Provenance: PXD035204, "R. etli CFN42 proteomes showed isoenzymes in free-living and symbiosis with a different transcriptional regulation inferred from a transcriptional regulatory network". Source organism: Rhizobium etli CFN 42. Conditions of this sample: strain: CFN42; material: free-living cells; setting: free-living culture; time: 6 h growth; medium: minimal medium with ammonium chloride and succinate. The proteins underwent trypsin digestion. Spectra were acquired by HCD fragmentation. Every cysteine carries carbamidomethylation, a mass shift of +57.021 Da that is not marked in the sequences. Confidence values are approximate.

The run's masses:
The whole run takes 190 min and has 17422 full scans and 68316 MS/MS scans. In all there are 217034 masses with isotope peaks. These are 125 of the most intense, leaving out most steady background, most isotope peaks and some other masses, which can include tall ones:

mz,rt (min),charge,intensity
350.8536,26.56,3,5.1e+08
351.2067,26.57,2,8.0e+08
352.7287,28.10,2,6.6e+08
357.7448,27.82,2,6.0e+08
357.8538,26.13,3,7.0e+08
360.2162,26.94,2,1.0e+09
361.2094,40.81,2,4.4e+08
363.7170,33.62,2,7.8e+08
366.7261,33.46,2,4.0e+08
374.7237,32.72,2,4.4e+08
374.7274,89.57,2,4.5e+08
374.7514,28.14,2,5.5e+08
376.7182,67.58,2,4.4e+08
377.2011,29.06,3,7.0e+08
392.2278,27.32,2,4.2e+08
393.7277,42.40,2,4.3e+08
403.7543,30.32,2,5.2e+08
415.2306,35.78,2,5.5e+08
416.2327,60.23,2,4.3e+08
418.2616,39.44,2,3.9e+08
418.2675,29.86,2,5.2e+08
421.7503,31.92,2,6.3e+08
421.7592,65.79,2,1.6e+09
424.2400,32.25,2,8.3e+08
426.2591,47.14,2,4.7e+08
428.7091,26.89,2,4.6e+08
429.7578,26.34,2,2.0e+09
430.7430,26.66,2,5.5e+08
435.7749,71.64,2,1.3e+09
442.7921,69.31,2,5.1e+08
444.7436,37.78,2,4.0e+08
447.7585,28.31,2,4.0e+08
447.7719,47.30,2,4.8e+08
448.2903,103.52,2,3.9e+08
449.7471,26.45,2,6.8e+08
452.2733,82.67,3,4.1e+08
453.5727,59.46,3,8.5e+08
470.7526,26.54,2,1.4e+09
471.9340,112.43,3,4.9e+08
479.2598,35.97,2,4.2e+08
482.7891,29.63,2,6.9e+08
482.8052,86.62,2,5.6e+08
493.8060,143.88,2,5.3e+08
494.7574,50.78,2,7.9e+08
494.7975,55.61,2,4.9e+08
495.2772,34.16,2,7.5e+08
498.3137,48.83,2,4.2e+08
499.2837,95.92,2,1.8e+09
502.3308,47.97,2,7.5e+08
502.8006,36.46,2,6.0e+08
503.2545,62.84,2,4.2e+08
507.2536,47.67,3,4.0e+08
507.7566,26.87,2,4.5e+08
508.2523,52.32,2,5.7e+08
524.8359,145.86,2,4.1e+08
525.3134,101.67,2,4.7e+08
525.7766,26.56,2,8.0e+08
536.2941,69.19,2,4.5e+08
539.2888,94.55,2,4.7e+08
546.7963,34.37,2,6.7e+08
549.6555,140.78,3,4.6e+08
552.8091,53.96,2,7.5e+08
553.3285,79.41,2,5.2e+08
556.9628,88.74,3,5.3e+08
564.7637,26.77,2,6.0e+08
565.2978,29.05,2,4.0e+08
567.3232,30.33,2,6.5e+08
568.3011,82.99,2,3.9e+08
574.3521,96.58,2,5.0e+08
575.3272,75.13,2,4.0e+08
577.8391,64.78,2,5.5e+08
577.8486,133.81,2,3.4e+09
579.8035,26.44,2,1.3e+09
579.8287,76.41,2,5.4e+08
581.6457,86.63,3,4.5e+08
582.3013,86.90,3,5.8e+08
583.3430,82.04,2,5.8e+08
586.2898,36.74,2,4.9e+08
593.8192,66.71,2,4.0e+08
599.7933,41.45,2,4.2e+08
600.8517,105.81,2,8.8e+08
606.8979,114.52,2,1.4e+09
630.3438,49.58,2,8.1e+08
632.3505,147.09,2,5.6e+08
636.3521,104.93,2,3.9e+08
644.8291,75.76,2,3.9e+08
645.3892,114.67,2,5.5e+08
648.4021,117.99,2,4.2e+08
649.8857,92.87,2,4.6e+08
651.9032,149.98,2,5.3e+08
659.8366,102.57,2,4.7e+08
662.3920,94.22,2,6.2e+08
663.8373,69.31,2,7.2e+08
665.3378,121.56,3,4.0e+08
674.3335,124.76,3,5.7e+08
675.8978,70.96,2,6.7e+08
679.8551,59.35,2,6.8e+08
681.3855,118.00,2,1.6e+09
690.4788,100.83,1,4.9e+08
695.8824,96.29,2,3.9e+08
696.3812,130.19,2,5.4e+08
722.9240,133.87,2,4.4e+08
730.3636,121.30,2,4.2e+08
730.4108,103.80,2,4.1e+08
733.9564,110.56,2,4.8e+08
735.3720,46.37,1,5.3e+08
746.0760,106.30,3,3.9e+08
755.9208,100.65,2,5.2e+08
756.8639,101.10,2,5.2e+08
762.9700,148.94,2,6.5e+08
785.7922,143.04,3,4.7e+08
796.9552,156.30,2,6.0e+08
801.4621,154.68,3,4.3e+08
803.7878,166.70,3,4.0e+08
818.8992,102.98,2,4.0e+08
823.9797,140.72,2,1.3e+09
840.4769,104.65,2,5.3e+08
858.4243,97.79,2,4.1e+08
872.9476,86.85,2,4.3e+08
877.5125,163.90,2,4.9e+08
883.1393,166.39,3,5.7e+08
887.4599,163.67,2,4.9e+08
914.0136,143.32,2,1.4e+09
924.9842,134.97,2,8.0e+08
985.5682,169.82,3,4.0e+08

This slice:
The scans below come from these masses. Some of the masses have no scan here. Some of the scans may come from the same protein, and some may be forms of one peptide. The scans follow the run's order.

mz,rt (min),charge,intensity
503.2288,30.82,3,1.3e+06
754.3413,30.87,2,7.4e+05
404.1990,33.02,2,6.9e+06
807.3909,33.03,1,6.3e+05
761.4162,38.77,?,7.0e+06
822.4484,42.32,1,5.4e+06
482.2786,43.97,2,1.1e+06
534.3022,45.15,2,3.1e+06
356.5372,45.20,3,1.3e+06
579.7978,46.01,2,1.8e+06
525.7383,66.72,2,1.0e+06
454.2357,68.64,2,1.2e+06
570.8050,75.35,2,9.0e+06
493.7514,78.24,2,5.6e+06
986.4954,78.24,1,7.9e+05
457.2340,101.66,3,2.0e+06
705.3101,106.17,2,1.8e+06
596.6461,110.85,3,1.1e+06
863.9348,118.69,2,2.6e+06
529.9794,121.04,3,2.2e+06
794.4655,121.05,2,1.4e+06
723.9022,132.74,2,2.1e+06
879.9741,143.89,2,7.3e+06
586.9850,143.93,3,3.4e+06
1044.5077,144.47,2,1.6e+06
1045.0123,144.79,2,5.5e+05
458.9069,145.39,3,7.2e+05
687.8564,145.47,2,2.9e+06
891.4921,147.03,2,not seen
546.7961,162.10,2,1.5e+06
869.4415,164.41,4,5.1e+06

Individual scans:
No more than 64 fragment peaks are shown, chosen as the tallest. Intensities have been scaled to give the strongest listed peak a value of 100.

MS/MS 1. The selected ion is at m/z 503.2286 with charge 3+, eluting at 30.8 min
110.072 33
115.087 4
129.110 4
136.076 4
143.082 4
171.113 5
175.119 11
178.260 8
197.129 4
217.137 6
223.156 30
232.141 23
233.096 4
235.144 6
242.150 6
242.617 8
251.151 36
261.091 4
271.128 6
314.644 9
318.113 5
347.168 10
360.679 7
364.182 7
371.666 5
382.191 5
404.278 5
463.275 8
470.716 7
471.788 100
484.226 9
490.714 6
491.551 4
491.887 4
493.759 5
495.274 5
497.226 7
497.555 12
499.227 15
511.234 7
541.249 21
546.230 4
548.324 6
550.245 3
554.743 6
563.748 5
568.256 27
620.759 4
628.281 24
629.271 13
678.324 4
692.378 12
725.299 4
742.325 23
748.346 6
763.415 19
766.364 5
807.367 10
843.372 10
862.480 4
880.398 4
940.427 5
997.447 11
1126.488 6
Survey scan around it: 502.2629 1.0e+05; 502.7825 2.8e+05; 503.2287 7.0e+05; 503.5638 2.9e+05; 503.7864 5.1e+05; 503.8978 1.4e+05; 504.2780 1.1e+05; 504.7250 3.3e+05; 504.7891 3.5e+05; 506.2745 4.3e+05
First choice: HLMEGPTNSGHDGR
Confidence: near certain
Source protein: Cobaltochelatase subunit CobN (cobN, Q2K7C0)
Labelled peaks: y1 at 175.119 | y2 at 232.141 | y3 at 347.168 | y4 at 484.226 | y4 2+ at 242.617 | y5 at 541.249 | y5 2+ at 271.128 | y6 at 628.281 | y6 2+ at 314.644 | y7 at 742.325 | y7 2+ at 371.666 | y8 at 843.372 | y9 at 940.427 | y9 2+ at 470.716 | y10 at 997.447 | y10 2+ at 499.227 | y11 at 1126.488 | y11 2+ at 563.748 | y12 2+ at 629.271 | b2 at 251.151 | b3 at 382.191 | b4 at 511.234 | b5 at 568.256 | b7 at 766.364 | b8 at 880.398 | y7-NH3 at 725.299 | y10-NH3 2+ at 490.714 | y11-H2O 2+ at 554.743 | y12-NH3 2+ at 620.759 | b3-H2O at 364.182 | b5-H2O at 550.245 | b7-H2O at 748.346 | a2 at 223.156 | p-H2O 3+ at 497.226 | p-NH3 3+ at 497.555 | internal-ME-CO at 233.096 | internal-ME at 261.091 | internal-MEG at 318.113 | H immonium at 110.072

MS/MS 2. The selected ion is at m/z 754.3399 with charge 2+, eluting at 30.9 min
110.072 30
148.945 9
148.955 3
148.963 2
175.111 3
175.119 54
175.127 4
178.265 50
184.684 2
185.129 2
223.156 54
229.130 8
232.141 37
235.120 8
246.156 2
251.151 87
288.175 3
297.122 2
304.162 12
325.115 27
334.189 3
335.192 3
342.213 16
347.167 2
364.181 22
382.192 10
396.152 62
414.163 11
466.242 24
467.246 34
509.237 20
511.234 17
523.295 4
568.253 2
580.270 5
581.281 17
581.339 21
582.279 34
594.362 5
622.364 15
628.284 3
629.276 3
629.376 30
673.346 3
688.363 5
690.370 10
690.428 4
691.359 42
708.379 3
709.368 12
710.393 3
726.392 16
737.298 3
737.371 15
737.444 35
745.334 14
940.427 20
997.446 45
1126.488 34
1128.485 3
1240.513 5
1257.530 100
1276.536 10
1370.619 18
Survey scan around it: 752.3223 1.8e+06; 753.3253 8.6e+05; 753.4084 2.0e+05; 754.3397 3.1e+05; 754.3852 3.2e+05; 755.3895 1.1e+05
Same neutral mass as scan 1, at another charge and at about the same time. Shared peaks include scan 1's y1, y2, y3, y6, y9, y10, y11 and y12 2+.
First choice: HLMEGPTNSGHDGR
Confidence: near certain
Source protein: Cobaltochelatase subunit CobN (cobN, Q2K7C0)
Labelled peaks: y1 at 175.119 | y2 at 232.141 | y3 at 347.167 | y6 at 628.284 | y9 at 940.427 | y10 at 997.446 | y11 at 1126.488 | y12 at 1257.530 | y12 2+ at 629.276 | y13 at 1370.619 | b2 at 251.151 | b3 at 382.192 | b4 at 511.234 | b5 at 568.253 | b12 at 1276.536 | y12-NH3 at 1240.513 | b3-H2O at 364.181 | a2 at 223.156 | p-H2O 2+ at 745.334 | H immonium at 110.072

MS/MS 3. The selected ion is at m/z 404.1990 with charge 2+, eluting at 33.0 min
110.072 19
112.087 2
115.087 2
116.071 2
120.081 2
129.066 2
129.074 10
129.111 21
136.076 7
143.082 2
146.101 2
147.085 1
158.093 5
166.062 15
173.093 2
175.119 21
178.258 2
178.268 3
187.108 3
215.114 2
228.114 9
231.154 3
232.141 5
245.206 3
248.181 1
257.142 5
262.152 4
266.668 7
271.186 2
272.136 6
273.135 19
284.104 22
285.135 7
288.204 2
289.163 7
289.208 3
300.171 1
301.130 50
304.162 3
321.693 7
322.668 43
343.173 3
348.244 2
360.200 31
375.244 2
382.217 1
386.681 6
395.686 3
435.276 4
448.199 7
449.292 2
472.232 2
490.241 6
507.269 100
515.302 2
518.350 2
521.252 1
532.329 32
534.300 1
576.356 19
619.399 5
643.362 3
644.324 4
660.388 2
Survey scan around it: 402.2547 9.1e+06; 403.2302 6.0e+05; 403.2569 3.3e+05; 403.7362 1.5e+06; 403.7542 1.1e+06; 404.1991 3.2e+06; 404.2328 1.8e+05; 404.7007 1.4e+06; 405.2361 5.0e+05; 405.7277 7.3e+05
First choice: YHFAGGR
Confidence: near certain
Source protein: Aminotransferase (aspB1, Q2KCQ0)
Labelled peaks: y1 at 175.119 | y2 at 232.141 | y3 at 289.163 | y4 at 360.200 | y5 at 507.269 | y6 at 644.324 | y6 2+ at 322.668 | b2 at 301.130 | b3 at 448.199 | y1-NH3 at 158.093 | y2-NH3 at 215.114 | y3-NH3 at 272.136 | y4-NH3 at 343.173 | y5-NH3 at 490.241 | a2 at 273.135 | p-NH3 2+ at 395.686 | internal-AG at 129.066 | internal-HF-CO at 257.142 | internal-HF at 285.135 | H immonium at 110.072 | R-NH3 immonium at 112.087 | F immonium at 120.081 | Y immonium at 136.076

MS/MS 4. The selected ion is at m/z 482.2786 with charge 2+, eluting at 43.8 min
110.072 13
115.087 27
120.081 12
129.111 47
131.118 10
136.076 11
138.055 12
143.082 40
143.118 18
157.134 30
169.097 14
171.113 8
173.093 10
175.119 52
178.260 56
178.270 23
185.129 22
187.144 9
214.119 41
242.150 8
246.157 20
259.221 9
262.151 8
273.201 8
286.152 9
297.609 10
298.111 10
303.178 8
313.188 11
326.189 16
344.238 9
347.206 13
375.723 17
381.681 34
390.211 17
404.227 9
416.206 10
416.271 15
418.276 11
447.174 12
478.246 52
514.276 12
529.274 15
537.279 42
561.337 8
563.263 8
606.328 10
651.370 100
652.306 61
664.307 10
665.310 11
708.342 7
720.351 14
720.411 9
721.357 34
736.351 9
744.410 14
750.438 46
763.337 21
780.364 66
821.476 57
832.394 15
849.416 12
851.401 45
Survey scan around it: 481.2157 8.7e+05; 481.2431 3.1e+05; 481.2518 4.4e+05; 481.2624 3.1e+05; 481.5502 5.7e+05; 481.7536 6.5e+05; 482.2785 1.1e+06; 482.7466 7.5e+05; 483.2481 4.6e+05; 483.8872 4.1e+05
First choice: unknown
Several fragments fit a peptide of similar m/z: LAQDFSQR, 2+, precursor 482.75. Ions: y1 at 175.119 | b2 at 185.129 | y2 at 303.178 | b3 at 313.188 | y3 at 390.211 | y4 at 537.279 | y5 at 652.306 | y6 at 780.364 | y7 at 851.401

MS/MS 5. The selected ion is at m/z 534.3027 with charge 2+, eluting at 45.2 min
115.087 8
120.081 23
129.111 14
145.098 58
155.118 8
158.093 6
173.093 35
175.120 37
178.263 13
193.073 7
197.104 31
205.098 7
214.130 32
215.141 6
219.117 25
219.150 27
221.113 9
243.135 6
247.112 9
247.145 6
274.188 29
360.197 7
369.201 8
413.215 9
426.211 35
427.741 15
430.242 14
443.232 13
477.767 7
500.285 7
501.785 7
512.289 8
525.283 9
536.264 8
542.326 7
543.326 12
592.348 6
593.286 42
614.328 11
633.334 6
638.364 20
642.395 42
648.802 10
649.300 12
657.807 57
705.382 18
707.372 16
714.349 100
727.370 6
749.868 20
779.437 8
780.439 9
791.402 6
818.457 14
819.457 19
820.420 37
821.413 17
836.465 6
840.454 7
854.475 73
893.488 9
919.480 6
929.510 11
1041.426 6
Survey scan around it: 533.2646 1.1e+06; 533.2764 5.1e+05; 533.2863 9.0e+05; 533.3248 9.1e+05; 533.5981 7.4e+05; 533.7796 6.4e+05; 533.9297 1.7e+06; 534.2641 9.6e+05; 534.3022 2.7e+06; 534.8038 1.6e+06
First choice: GRPDVLPTGR
Confidence: near certain
Source protein: Cobaltochelatase subunit CobN (cobN, Q2K7C0)
Labelled peaks: y1 at 175.120 | y4 at 430.242 | y5 at 543.326 | y6 at 642.395 | y8 at 854.475 | y8 2+ at 427.741 | b2 at 214.130 | b4 at 426.211 | b5 at 525.283 | b6 at 638.364 | b8 at 836.465 | b9 at 893.488 | y1-NH3 at 158.093 | y4-NH3 at 413.215 | b2-NH3 at 197.104 | b8-H2O at 818.457

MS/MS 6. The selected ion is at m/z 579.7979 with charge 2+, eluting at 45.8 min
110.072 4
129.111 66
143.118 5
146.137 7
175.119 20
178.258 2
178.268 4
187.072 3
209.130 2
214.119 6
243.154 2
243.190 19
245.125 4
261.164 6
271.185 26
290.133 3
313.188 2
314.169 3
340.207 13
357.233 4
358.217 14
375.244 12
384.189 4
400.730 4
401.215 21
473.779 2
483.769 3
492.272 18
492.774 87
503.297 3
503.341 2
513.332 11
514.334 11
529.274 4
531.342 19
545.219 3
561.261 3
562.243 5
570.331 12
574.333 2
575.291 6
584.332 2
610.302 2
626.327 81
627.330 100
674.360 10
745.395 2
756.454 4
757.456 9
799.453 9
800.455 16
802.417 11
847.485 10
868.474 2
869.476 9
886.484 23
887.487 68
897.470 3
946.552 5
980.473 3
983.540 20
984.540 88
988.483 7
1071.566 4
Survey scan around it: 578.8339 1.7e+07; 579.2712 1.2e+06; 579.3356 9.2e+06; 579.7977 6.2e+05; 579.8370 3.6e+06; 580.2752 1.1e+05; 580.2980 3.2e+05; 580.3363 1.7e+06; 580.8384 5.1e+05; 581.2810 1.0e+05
First choice: GLGEGGNASLQR
Confidence: very likely
Source protein: Cobaltochelatase subunit CobN (cobN, Q2K7C0)
Labelled peaks: y1 at 175.119 | y4 at 503.297 | y5 at 574.333 | y7 at 745.395 | y8 at 802.417 | y10 at 988.483 | a2 at 143.118

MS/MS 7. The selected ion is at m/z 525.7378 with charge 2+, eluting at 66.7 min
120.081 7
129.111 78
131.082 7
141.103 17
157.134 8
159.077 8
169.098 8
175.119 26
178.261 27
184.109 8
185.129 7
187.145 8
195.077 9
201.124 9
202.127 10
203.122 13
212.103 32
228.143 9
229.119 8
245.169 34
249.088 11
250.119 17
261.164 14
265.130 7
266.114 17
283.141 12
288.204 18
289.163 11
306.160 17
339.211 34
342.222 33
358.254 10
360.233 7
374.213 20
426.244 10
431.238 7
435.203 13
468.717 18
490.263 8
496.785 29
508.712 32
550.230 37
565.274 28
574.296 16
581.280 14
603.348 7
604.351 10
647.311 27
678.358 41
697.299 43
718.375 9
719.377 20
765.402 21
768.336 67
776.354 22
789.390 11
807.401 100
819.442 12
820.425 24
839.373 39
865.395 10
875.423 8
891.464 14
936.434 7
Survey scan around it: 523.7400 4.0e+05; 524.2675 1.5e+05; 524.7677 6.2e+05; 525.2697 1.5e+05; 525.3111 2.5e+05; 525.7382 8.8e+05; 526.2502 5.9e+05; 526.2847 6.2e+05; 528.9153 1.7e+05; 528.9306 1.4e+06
First choice: NPAAFDEMR
Confidence: near certain
Source protein: Cobaltochelatase subunit CobN (cobN, Q2K7C0)
Labelled peaks: y1 at 175.119 | y2 at 306.160 | y3 at 435.203 | y4 at 550.230 | y5 at 697.299 | y6 at 768.336 | y7 at 839.373 | y8 at 936.434 | y8 2+ at 468.717 | b2 at 212.103 | b3 at 283.141 | b2-NH3 at 195.077 | b3-H2O at 265.130 | b3-NH3 at 266.114 | a2 at 184.109 | F immonium at 120.081

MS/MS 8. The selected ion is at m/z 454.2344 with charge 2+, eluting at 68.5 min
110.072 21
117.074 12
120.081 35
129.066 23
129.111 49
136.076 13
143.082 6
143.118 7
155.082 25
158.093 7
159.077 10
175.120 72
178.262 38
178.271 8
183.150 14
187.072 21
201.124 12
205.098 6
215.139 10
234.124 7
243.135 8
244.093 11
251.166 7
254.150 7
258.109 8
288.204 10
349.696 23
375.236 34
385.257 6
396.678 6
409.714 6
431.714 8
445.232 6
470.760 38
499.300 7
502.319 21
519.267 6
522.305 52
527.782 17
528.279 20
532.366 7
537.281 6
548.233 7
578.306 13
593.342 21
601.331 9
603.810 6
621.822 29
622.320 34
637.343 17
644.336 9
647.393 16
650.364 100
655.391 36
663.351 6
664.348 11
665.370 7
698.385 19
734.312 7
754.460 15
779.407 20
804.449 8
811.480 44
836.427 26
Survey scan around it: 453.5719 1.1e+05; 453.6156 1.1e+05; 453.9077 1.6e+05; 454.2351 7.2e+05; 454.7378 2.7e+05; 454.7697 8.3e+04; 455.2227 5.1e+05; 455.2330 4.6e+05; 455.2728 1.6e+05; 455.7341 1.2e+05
First choice: AGEGAFSLR
Confidence: near certain
Source protein: Cobaltochelatase subunit CobN (cobN, Q2K7C0)
Labelled peaks: y1 at 175.120 | y2 at 288.204 | y3 at 375.236 | y4 at 522.305 | y5 at 593.342 | y6 at 650.364 | y7 at 779.407 | y8 at 836.427 | b2 at 129.066 | b3 at 258.109 | y1-NH3 at 158.093 | y8-H2O 2+ at 409.714 | p-H2O 2+ at 445.232 | internal-GEG at 244.093 | F immonium at 120.081

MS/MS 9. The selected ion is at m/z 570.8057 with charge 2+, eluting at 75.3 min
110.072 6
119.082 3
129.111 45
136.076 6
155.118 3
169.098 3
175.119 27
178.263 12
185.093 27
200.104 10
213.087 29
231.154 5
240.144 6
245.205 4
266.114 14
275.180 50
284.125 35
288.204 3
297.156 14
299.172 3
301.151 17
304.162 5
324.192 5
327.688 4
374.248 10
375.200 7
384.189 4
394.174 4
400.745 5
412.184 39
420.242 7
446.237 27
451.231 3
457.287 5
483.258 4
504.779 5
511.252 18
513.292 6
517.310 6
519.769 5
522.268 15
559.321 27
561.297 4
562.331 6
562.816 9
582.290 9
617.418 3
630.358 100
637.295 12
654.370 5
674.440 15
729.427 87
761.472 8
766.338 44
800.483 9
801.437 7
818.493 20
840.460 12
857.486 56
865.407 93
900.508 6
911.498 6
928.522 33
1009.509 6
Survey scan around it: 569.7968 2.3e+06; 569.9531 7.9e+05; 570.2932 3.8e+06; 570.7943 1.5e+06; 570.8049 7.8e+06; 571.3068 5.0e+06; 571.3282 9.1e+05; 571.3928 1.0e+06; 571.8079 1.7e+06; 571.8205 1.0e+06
First choice: DPAQVAIAAER
Confidence: near certain
Source protein: Aminotransferase (aspB1, Q2KCQ0)
Labelled peaks: y1 at 175.119 | y2 at 304.162 | y3 at 375.200 | y4 at 446.237 | y5 at 559.321 | y6 at 630.358 | y7 at 729.427 | y8 at 857.486 | y9 at 928.522 | y10 2+ at 513.292 | b2 at 213.087 | b3 at 284.125 | b4 at 412.184 | b5 at 511.252 | b6 at 582.290 | y8-NH3 at 840.460 | y8-H2O 2+ at 420.242 | y9-NH3 at 911.498 | y10-NH3 2+ at 504.779 | b3-H2O at 266.114 | b4-H2O at 394.174 | a2 at 185.093 | a4 at 384.189 | a5 at 483.258 | internal-PA at 169.098 | internal-AQ at 200.104 | internal-PAQ at 297.156 | internal-AQV at 299.172

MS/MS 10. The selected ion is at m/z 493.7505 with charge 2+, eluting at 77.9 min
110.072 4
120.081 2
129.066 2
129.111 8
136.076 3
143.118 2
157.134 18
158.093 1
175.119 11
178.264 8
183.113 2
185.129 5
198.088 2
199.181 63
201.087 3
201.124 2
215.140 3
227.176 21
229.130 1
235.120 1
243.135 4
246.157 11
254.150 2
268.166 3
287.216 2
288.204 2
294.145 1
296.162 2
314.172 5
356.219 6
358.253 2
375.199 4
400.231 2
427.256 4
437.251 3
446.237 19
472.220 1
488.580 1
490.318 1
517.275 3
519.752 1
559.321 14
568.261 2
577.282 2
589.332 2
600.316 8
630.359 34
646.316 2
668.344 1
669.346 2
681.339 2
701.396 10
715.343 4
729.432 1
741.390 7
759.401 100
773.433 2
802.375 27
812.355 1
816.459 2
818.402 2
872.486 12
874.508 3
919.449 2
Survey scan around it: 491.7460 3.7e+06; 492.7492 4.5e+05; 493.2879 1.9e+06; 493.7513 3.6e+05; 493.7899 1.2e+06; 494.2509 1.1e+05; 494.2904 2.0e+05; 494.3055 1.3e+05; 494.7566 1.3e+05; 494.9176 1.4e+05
First choice: ALSDYYVR
Confidence: near certain
Source protein: Aminotransferase (aspB1, Q2KCQ0)
Labelled peaks: y1 at 175.119 | y3 at 437.251 | y4 at 600.316 | y5 at 715.343 | y6 at 802.375 | b2 at 185.129 | y1-NH3 at 158.093 | b3-H2O at 254.150 | a2 at 157.134 | Y immonium at 136.076
Likely interfering peptide: IIEAIAEAR, 2+, precursor 493.29. Ions: b2 at 227.176 | y2 at 246.157 | b3 at 356.219 | y3 at 375.199 | b4 at 427.256 | y4 at 446.237 | y5 at 559.321 | y6 at 630.359 | y7 at 759.401 | y8 at 872.486

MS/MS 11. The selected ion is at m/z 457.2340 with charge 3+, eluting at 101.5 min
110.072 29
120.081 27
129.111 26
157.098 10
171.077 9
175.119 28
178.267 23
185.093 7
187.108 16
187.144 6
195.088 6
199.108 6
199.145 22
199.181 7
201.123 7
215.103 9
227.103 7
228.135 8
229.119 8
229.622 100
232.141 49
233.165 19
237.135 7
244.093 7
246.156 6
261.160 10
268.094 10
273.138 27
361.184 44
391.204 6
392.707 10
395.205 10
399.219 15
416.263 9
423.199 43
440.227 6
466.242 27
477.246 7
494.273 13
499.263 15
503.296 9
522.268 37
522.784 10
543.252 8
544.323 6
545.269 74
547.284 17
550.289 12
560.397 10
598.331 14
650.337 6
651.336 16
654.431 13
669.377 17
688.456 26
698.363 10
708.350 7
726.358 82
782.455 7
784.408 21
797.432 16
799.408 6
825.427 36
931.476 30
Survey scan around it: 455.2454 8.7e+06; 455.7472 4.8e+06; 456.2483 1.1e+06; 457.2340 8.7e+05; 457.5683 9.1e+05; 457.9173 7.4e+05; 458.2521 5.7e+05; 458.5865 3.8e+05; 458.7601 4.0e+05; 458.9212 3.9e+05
First choice: DGLHVFGVSPEGR
Confidence: near certain
Source protein: Cobaltochelatase subunit CobN (cobN, Q2K7C0)
Labelled peaks: y1 at 175.119 | y2 at 232.141 | y3 at 361.184 | y4 2+ at 229.622 | y5 at 545.269 | y5 2+ at 273.138 | b4 at 423.199 | b5 at 522.268 | b7 at 726.358 | b8 at 825.427 | y4-H2O at 440.227 | b7-H2O at 708.350 | a4 at 395.205 | a5 at 494.273 | a7 at 698.363 | a8 at 797.432 | internal-GV at 157.098 | internal-SP at 185.093 | internal-VS at 187.108 | internal-PE-CO at 199.108 | internal-PE at 227.103 | internal-HV at 237.135 | H immonium at 110.072 | F immonium at 120.081
Likely interfering peptide: VDLIFGSHSQLR, 3+, precursor 457.92. Ions: b2 at 215.103 | y3 at 416.263 | y4 at 503.296 | y7 at 784.408 | y8 at 931.476

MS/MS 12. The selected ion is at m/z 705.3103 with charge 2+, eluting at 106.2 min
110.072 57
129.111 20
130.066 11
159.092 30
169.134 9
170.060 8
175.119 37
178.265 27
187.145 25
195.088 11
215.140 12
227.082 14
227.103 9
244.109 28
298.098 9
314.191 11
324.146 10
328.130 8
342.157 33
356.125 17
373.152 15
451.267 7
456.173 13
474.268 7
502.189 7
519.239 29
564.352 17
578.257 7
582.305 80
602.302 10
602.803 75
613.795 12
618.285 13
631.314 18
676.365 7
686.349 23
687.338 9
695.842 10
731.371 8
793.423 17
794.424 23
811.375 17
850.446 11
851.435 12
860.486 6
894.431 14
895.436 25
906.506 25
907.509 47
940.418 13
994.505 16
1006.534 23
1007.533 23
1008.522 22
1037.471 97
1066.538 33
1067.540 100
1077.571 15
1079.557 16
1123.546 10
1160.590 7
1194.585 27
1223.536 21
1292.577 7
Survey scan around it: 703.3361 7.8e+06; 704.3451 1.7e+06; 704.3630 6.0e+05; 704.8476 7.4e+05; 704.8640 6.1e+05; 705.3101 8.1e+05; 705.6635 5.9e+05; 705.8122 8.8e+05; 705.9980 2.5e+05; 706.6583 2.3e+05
First choice: WGEPENDPYFR
Confidence: near certain
Source protein: Cobaltochelatase subunit CobN (cobN, Q2K7C0)
Labelled peaks: y1 at 175.119 | y4 at 582.305 | y6 at 811.375 | y7 at 940.418 | y8 at 1037.471 | y8 2+ at 519.239 | y10 at 1223.536 | b2 at 244.109 | b3 at 373.152 | internal-PEND at 456.173 | W immonium at 159.092

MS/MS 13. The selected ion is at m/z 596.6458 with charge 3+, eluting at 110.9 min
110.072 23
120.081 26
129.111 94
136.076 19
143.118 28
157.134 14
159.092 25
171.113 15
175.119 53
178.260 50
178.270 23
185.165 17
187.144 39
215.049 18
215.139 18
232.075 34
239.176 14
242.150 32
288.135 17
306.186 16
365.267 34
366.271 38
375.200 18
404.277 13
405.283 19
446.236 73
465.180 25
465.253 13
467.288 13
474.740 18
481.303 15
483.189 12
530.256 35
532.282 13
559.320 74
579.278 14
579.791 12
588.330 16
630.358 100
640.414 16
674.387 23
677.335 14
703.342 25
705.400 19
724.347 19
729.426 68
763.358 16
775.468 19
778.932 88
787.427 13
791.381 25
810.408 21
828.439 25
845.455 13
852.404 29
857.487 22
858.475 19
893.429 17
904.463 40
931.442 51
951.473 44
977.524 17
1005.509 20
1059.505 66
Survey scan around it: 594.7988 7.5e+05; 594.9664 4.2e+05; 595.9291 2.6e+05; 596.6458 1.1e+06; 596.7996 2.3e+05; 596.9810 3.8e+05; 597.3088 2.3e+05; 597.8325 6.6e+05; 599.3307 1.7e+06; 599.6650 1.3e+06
Compared with scan 9, the neutral mass is about 647.32 Da heavier. The peaks in common include scan 9's y1, y3, y4, y5, y6, y7 and y8. Moved by the same mass: that scan's b3 to 931.442 (b8 here), b4 to 1059.505 (b9 here).
First choice: ACFLRDPAQVAIAAER
Confidence: near certain
Source protein: Aminotransferase (aspB1, Q2KCQ0)
Labelled peaks: y1 at 175.119 | y3 at 375.200 | y4 at 446.236 | y5 at 559.320 | y6 at 630.358 | y7 at 729.426 | y8 at 857.487 | y13 2+ at 705.400 | y14 2+ at 778.932 | b2 at 232.075 | b6 at 763.358 | b8 at 931.442 | b9 at 1059.505 | b9 2+ at 530.256 | b10 2+ at 579.791 | internal-VA-CO at 143.118 | internal-VA at 171.113 | F immonium at 120.081

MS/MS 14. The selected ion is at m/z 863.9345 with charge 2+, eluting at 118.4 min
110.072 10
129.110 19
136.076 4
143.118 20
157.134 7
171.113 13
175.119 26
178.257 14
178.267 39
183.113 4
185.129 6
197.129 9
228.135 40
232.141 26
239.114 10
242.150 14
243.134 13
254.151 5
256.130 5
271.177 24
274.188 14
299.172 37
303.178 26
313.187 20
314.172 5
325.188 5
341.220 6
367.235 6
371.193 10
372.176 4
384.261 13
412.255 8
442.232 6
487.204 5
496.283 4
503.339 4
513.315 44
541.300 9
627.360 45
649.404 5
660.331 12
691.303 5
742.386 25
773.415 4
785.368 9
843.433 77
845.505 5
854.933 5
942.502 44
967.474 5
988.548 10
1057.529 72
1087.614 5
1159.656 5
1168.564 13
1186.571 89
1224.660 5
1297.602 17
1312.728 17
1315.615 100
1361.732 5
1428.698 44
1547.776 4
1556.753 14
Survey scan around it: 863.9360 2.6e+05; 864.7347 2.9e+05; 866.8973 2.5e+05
First choice: AVGALEEDVTDNPIAGR
Confidence: near certain
Source protein: Cobaltochelatase subunit CobN (cobN, Q2K7C0)
Labelled peaks: y1 at 175.119 | y2 at 232.141 | y3 at 303.178 | y5 at 513.315 | y6 at 627.360 | y7 at 742.386 | y8 at 843.433 | y9 at 942.502 | y10 at 1057.529 | y11 at 1186.571 | y12 at 1315.615 | y13 at 1428.698 | y15 at 1556.753 | b2 at 171.113 | b3 at 228.135 | b4 at 299.172 | b5 at 412.255 | b6 at 541.300 | b8 at 785.368 | y11-H2O at 1168.564 | y12-H2O at 1297.602 | b10-H2O at 967.474 | a2 at 143.118 | a4 at 271.177 | a5 at 384.261 | p-H2O 2+ at 854.933 | internal-AL-CO at 157.134 | internal-AL at 185.129 | internal-GAL at 242.150 | internal-LE at 243.134 | internal-ALE at 314.172 | internal-NPI at 325.188 | internal-VGAL at 341.220 | internal-GALE at 371.193 | internal-LEE at 372.176 | internal-LEED at 487.204

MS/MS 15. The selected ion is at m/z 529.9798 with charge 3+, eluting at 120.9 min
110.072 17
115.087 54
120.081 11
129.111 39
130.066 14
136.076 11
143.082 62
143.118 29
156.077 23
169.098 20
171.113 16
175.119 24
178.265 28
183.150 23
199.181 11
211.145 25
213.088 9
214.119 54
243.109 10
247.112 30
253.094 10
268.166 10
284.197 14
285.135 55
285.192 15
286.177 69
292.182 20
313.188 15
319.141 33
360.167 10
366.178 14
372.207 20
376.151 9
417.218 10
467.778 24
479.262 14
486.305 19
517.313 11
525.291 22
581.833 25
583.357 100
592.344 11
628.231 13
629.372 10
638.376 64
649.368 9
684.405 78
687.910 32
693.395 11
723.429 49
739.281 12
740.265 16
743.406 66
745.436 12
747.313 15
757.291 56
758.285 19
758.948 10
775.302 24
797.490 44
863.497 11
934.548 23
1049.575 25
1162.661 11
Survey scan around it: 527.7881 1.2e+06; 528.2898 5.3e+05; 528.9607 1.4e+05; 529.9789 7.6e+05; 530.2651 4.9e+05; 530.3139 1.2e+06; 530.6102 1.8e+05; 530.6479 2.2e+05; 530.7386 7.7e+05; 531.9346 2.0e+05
First choice: AAAVIIDHLTPPLTR
Confidence: near certain
Source protein: Cobaltochelatase subunit CobN (cobN, Q2K7C0)
Labelled peaks: y1 at 175.119 | y4 at 486.305 | y5 at 583.357 | y5 2+ at 292.182 | y6 at 684.405 | y7 at 797.490 | y8 at 934.548 | y8 2+ at 467.778 | y9 at 1049.575 | y9 2+ at 525.291 | y10 at 1162.661 | y10 2+ at 581.833 | y11 2+ at 638.376 | y12 2+ at 687.910 | y13 2+ at 723.429 | y14 2+ at 758.948 | b2 at 143.082 | b3 at 214.119 | b4 at 313.188 | y11-H2O 2+ at 629.372 | a2 at 115.087 | a4 at 285.192 | internal-AV-CO at 143.118 | internal-AV at 171.113 | internal-PL-CO at 183.150 | internal-PL at 211.145 | internal-DH at 253.094 | internal-AVI at 284.197 | internal-IDH at 366.178 | internal-IIDH at 479.262 | H immonium at 110.072

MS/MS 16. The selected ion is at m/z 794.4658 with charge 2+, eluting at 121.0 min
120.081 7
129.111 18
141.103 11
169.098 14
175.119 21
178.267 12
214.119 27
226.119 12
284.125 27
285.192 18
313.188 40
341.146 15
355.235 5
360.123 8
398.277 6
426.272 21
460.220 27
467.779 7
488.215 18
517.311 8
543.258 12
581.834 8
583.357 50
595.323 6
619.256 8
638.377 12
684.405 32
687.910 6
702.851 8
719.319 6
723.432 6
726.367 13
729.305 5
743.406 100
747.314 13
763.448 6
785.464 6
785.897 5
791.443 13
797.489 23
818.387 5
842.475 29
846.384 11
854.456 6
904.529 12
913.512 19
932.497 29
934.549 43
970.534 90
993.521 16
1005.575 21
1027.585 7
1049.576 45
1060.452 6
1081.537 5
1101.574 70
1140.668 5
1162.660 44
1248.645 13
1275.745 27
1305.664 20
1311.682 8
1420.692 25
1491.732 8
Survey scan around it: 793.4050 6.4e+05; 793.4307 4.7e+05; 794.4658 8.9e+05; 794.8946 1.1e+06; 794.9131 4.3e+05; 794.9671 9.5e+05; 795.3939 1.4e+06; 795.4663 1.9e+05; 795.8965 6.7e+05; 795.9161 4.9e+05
Same neutral mass as scan 15, in a different charge state and at about the same time. Recurring here: scan 15's y8, y8 2+, y9, y10, y10 2+, y11 2+, y12 2+ and y13 2+.
First choice: AAAVIIDHLTPPLTR
Confidence: near certain
Source protein: Cobaltochelatase subunit CobN (cobN, Q2K7C0)
Labelled peaks: y1 at 175.119 | y5 at 583.357 | y6 at 684.405 | y7 at 797.489 | y8 at 934.549 | y8 2+ at 467.779 | y9 at 1049.576 | y10 at 1162.660 | y10 2+ at 581.834 | y11 at 1275.745 | y11 2+ at 638.377 | y12 2+ at 687.910 | y13 2+ at 723.432 | b3 at 214.119 | b4 at 313.188 | b5 at 426.272 | b8 at 791.443 | b9 at 904.529 | b10 at 1005.575 | a4 at 285.192 | a5 at 398.277 | a8 at 763.448 | p-H2O 2+ at 785.464 | internal-AAVI at 355.235

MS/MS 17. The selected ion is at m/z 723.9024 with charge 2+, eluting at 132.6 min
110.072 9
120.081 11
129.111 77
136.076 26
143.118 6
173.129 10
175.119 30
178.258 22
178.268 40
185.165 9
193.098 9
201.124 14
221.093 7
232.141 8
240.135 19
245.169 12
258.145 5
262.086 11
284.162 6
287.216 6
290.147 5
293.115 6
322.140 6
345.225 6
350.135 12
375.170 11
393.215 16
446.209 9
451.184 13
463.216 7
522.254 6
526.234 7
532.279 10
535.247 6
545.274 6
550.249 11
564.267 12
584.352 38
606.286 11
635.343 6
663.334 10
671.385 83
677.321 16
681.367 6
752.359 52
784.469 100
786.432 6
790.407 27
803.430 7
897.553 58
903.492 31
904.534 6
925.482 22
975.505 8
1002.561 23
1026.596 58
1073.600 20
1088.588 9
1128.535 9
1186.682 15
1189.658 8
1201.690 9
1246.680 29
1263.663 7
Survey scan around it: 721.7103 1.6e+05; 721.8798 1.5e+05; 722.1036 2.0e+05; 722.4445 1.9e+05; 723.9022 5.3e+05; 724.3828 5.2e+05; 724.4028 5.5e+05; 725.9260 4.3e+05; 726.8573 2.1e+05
First choice: VTGYEIISPAALGR
Confidence: near certain
Source protein: Cobaltochelatase subunit CobN (cobN, Q2K7C0)
Labelled peaks: y1 at 175.119 | y2 at 232.141 | y3 at 345.225 | y6 at 584.352 | y7 at 671.385 | y8 at 784.469 | y9 at 897.553 | y10 at 1026.596 | y11 at 1189.658 | y12 at 1246.680 | b2 at 201.124 | b3 at 258.145 | b5 at 550.249 | b6 at 663.334 | b3-H2O at 240.135 | a2 at 173.129 | a5 at 522.254 | a6 at 635.343 | internal-GY-CO at 193.098 | internal-GY at 221.093 | internal-YE at 293.115 | internal-TGY at 322.140 | internal-GYE at 350.135 | internal-TGYE at 451.184 | internal-GYEI at 463.216 | Y immonium at 136.076

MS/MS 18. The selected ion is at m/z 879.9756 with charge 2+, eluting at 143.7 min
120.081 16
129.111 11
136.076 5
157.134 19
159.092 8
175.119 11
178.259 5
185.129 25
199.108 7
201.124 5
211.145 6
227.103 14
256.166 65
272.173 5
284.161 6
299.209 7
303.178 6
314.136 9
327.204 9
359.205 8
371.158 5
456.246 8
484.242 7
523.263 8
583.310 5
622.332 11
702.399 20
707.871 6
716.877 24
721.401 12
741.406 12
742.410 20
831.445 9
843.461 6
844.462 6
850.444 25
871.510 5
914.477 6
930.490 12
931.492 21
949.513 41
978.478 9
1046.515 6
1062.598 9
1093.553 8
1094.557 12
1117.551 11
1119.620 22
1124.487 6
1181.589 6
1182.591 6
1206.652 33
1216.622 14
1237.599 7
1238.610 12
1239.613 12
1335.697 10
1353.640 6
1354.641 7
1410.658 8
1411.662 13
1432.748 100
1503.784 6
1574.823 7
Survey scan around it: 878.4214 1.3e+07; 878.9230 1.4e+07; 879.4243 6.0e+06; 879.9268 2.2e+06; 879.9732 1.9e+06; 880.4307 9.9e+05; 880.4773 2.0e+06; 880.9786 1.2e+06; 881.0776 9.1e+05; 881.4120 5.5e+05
First choice: AIAAPESGIVEVVNYAR
Confidence: near certain
Source protein: Aminotransferase (aspB1, Q2KCQ0)
Labelled peaks: y1 at 175.119 | y4 at 523.263 | y5 at 622.332 | y6 at 721.401 | y7 at 850.444 | y8 at 949.513 | y9 at 1062.598 | y10 at 1119.620 | y11 at 1206.652 | y12 at 1335.697 | y13 at 1432.748 | y13 2+ at 716.877 | y14 at 1503.784 | y15 at 1574.823 | y16 2+ at 844.462 | b2 at 185.129 | b3 at 256.166 | b4 at 327.204 | y13-H2O 2+ at 707.871 | a2 at 157.134 | a4 at 299.209 | internal-PE-CO at 199.108 | internal-PE at 227.103 | internal-PES at 314.136 | internal-PESG at 371.158 | internal-PESGI at 484.242 | internal-PESGIV at 583.310 | Y immonium at 136.076

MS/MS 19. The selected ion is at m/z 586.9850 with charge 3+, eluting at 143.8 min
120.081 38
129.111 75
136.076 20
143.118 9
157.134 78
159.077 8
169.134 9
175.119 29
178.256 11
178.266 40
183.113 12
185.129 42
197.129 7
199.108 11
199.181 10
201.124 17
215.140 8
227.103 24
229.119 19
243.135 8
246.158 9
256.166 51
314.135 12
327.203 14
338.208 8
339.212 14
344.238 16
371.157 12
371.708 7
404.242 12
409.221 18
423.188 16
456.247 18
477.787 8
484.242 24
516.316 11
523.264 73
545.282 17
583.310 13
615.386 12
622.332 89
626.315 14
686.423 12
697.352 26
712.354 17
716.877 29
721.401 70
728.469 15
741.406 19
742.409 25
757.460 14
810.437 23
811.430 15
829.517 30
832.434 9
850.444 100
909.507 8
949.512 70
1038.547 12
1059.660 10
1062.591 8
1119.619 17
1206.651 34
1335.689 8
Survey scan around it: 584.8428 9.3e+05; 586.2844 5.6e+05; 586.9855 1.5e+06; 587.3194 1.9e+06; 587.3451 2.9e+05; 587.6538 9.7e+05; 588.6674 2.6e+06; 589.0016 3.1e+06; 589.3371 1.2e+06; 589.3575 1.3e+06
The same neutral mass as scan 18, in a different charge state and at about the same time. Shared peaks include that scan's y6, y7, y8, y9, y10, y11, y12 and y13 2+.
First choice: AIAAPESGIVEVVNYAR
Confidence: near certain
Source protein: Aminotransferase (aspB1, Q2KCQ0)
Labelled peaks: y1 at 175.119 | y2 at 246.158 | y3 at 409.221 | y4 at 523.264 | y5 at 622.332 | y6 at 721.401 | y7 at 850.444 | y8 at 949.512 | y9 at 1062.591 | y10 at 1119.619 | y11 at 1206.651 | y12 at 1335.689 | y13 2+ at 716.877 | b2 at 185.129 | b3 at 256.166 | b4 at 327.203 | b8 at 697.352 | b9 at 810.437 | b10 at 909.507 | b11 at 1038.547 | y7-H2O at 832.434 | a2 at 157.134 | internal-PE-CO at 199.108 | internal-VE-CO at 201.124 | internal-PE at 227.103 | internal-VE at 229.119 | internal-PES at 314.135 | internal-PESG at 371.157 | internal-PESGI at 484.242 | internal-PESGIV at 583.310 | Y immonium at 136.076

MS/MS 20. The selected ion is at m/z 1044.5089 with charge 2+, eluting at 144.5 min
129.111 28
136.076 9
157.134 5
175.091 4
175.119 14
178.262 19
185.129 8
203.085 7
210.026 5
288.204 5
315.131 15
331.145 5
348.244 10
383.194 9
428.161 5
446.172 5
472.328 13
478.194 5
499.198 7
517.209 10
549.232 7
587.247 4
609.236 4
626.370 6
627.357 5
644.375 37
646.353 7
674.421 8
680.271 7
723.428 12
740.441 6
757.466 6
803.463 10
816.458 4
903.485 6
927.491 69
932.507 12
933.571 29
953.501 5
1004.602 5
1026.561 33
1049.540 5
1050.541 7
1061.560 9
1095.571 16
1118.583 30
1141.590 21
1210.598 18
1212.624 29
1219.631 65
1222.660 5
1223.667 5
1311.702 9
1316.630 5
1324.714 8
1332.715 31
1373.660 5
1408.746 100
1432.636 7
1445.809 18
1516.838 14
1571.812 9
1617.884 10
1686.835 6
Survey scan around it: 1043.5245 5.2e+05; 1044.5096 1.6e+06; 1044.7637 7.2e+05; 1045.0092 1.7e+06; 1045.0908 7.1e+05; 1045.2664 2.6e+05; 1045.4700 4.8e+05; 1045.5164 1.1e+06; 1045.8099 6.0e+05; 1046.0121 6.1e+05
First choice: AMAGADYPVADVPADGDALIR
Confidence: near certain
Source protein: Cobaltochelatase subunit CobN (cobN, Q2K7C0)
Labelled peaks: y1 at 175.119 | y2 at 288.204 | y4 at 472.328 | y6 at 644.375 | y9 at 927.491 | y10 at 1026.561 | y11 at 1141.590 | y12 at 1212.624 | y13 at 1311.702 | y14 at 1408.746 | y15 at 1571.812 | y16 at 1686.835 | b2 at 203.085 | b4 at 331.145 | b6 at 517.209 | b7 at 680.271 | y6-H2O at 626.370 | b6-H2O at 499.198 | a2 at 175.091 | internal-AGAD at 315.131 | internal-PVAD at 383.194 | Y immonium at 136.076
Likely interfering peptide: LAAGFDVNHSETSSNDNYDYEETSVVLR, 3+, precursor 1044.81. Ions: b2 at 185.129 | y6 at 674.421 | y7 at 803.463 | y8 at 932.507 | y9 at 1095.571 | y10 at 1210.598 | y11 at 1373.660

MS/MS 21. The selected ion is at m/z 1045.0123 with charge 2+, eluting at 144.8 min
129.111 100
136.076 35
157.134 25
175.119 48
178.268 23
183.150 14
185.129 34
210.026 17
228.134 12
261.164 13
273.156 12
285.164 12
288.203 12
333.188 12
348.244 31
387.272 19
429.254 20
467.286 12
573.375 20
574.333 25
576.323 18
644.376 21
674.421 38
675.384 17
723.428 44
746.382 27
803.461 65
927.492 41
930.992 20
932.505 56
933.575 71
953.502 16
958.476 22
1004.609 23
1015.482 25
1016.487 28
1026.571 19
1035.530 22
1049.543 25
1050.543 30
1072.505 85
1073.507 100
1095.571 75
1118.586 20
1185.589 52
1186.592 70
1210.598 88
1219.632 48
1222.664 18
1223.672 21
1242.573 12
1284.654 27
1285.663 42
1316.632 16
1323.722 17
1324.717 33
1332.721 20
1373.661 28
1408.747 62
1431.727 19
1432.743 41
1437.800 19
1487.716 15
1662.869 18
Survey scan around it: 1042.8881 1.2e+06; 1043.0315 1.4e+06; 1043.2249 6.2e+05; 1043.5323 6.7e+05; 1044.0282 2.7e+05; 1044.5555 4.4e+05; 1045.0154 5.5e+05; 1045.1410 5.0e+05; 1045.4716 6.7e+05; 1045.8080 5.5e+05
First choice: AMAGADYPVADVPADGDALIR with an M+1 precursor
Confidence: very likely
Source protein: Cobaltochelatase subunit CobN (cobN, Q2K7C0)
Labelled peaks: y1 at 175.119 | y2 at 288.203 | y6 at 644.376 | y9 at 927.492 | y14 at 1408.747 | Y immonium at 136.076

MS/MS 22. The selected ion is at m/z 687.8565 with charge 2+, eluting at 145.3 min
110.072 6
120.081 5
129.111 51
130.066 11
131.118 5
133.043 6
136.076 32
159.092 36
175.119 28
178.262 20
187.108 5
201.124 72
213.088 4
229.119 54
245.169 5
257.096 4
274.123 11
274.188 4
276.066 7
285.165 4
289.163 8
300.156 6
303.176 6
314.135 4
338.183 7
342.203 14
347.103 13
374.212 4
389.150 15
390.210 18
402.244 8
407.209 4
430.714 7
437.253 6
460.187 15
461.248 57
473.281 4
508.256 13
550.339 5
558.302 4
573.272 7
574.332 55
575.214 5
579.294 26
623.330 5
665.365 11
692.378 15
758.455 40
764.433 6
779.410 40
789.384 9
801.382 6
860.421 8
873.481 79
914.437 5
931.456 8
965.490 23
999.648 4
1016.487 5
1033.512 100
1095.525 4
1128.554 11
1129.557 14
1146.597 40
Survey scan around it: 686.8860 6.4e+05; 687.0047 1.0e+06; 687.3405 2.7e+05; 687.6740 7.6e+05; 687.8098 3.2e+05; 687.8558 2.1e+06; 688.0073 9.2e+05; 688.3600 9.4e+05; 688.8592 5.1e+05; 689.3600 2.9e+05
First choice: DILCDALIATNR
Confidence: near certain
Source protein: Aminotransferase (aspB1, Q2KCQ0)
Labelled peaks: y1 at 175.119 | y2 at 289.163 | y3 at 390.210 | y4 at 461.248 | y5 at 574.332 | y7 at 758.455 | y8 at 873.481 | y9 at 1033.512 | y10 at 1146.597 | b2 at 229.119 | b3 at 342.203 | b7 at 801.382 | y9-NH3 at 1016.487 | y9-H2O 2+ at 508.256 | a2 at 201.124 | internal-LC at 274.123 | internal-CD at 276.066 | internal-DAL at 300.156 | internal-CDA at 347.103 | internal-LCD at 389.150 | internal-LCDA at 460.187 | C(cam) immonium at 133.043

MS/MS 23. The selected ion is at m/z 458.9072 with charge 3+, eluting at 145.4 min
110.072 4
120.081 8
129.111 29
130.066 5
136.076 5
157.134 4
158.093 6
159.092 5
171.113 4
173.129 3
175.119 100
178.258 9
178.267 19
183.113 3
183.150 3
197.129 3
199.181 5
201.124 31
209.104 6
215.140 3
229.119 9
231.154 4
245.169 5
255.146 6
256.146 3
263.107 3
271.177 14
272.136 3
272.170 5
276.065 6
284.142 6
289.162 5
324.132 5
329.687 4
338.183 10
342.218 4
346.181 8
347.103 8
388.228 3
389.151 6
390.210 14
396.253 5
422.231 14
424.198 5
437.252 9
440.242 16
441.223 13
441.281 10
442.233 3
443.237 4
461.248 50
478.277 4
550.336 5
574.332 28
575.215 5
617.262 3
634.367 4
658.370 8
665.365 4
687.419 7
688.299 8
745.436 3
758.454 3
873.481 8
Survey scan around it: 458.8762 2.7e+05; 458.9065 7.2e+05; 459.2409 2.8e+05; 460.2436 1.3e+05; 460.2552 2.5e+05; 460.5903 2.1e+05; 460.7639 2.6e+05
Same neutral mass as scan 22, at another charge and at about the same time. Recurring here: scan 22's b2, y1, y2, y3, y4, y5, y7 and y8.
First choice: DILCDALIATNR
Confidence: near certain
Source protein: Aminotransferase (aspB1, Q2KCQ0)
Labelled peaks: y1 at 175.119 | y2 at 289.162 | y3 at 390.210 | y4 at 461.248 | y5 at 574.332 | y6 at 687.419 | y7 at 758.454 | y8 at 873.481 | b2 at 229.119 | b5 at 617.262 | b6 at 688.299 | y1-NH3 at 158.093 | y2-NH3 at 272.136 | y4-H2O at 443.237 | a2 at 201.124 | internal-CD at 276.065 | internal-CDA at 347.103 | internal-LCD at 389.151

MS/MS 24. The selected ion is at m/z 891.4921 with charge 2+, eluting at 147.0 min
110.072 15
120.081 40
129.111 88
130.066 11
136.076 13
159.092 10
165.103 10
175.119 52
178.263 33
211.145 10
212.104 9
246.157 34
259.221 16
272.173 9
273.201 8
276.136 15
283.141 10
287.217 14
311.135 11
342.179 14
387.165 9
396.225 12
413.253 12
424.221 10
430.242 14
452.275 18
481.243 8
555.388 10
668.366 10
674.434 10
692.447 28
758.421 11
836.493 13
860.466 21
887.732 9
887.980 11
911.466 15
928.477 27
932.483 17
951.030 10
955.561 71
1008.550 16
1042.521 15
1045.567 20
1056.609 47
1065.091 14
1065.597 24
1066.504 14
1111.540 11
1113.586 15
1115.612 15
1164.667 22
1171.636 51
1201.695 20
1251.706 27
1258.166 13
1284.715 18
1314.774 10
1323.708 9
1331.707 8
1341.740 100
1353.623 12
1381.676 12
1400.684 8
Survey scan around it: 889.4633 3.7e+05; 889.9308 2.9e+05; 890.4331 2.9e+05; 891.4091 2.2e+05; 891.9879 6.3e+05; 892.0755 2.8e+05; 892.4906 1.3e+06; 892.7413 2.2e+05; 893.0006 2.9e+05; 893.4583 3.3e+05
First choice: LGNGVGLDTPAASIEVLR
Confidence: very likely
Source protein: Cobaltochelatase subunit CobN (cobN, Q2K7C0)
Labelled peaks: y1 at 175.119 | y9 at 955.561 | y10 at 1056.609 | y11 at 1171.636 | y12 at 1284.715 | y13 at 1341.740 | b4 at 342.179 | b5-NH3 at 424.221 | b6-NH3 at 481.243

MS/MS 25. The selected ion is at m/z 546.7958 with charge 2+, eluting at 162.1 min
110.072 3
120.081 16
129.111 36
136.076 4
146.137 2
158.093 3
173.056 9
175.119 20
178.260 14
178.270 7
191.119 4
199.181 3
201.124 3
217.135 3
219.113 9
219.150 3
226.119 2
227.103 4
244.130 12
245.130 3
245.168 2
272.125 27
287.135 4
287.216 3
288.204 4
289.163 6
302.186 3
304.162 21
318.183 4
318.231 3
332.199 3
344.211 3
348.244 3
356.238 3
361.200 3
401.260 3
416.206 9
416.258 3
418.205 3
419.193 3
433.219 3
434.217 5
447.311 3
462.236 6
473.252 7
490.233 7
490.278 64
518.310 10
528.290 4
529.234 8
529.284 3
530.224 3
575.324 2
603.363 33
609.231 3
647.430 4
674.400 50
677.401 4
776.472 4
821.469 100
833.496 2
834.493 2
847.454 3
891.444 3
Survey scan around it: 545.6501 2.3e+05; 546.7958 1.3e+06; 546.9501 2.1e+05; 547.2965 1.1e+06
First choice: DGVFALPFAR
Confidence: near certain
Source protein: Cobaltochelatase subunit CobN (cobN, Q2K7C0)
Labelled peaks: y1 at 175.119 | y4 at 490.278 | y5 at 603.363 | y5 2+ at 302.186 | y6 at 674.400 | y7 at 821.469 | b2 at 173.056 | b3 at 272.125 | b4 at 419.193 | b5 at 490.233 | y1-NH3 at 158.093 | y4-NH3 at 473.252 | a3 at 244.130 | a5 at 462.236 | internal-FA-CO at 191.119 | internal-PF-CO at 217.135 | internal-FA at 219.113 | internal-PF at 245.130 | internal-VFA at 318.183 | internal-FAL at 332.199 | F immonium at 120.081

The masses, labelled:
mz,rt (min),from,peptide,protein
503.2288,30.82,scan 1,HLMEGPTNSGHDGR,cobN
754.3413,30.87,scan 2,HLMEGPTNSGHDGR,cobN
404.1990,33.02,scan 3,YHFAGGR,aspB1
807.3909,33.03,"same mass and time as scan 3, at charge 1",YHFAGGR,aspB1
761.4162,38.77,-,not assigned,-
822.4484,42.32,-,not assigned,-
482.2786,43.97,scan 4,not assigned,-
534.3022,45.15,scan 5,GRPDVLPTGR,cobN
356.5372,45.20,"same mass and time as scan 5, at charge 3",GRPDVLPTGR,cobN
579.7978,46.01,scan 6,GLGEGGNASLQR,cobN
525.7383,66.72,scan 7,NPAAFDEMR,cobN
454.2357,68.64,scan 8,AGEGAFSLR,cobN
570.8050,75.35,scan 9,DPAQVAIAAER,aspB1
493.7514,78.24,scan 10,ALSDYYVR,aspB1
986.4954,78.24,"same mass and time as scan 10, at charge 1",ALSDYYVR,aspB1
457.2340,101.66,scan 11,DGLHVFGVSPEGR,cobN
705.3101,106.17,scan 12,WGEPENDPYFR,cobN
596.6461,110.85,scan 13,ACFLRDPAQVAIAAER,aspB1
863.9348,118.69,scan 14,AVGALEEDVTDNPIAGR,cobN
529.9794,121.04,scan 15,AAAVIIDHLTPPLTR,cobN
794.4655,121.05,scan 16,AAAVIIDHLTPPLTR,cobN
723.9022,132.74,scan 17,VTGYEIISPAALGR,cobN
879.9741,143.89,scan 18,AIAAPESGIVEVVNYAR,aspB1
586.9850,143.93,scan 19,AIAAPESGIVEVVNYAR,aspB1
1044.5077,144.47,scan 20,AMAGADYPVADVPADGDALIR,cobN
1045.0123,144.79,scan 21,AMAGADYPVADVPADGDALIR with an M+1 precursor,cobN
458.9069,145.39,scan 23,DILCDALIATNR,aspB1
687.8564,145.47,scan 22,DILCDALIATNR,aspB1
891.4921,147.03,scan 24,LGNGVGLDTPAASIEVLR,cobN
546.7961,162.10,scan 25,DGVFALPFAR,cobN
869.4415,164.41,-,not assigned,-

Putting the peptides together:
- Scans 1, 2, 5, 6, 7, 8, 11, 12, 14, 15, 16, 17, 20, 21, 24 and 25: 13 peptides of Cobaltochelatase subunit CobN (cobN, Q2K7C0). These scans cover residues 46-54, 412-464, 494-514, 616-630, 707-719, 734-745, 874-883, 961-974, 1004-1020 and 1237-1245 of its 1277 residues.
- Scans 3, 9, 10, 13, 18, 19, 22 and 23: 6 peptides of Aminotransferase (aspB1, Q2KCQ0). These scans cover residues 11-27, 75-82, 209-215, 301-312 and 365-380 of its 388 residues.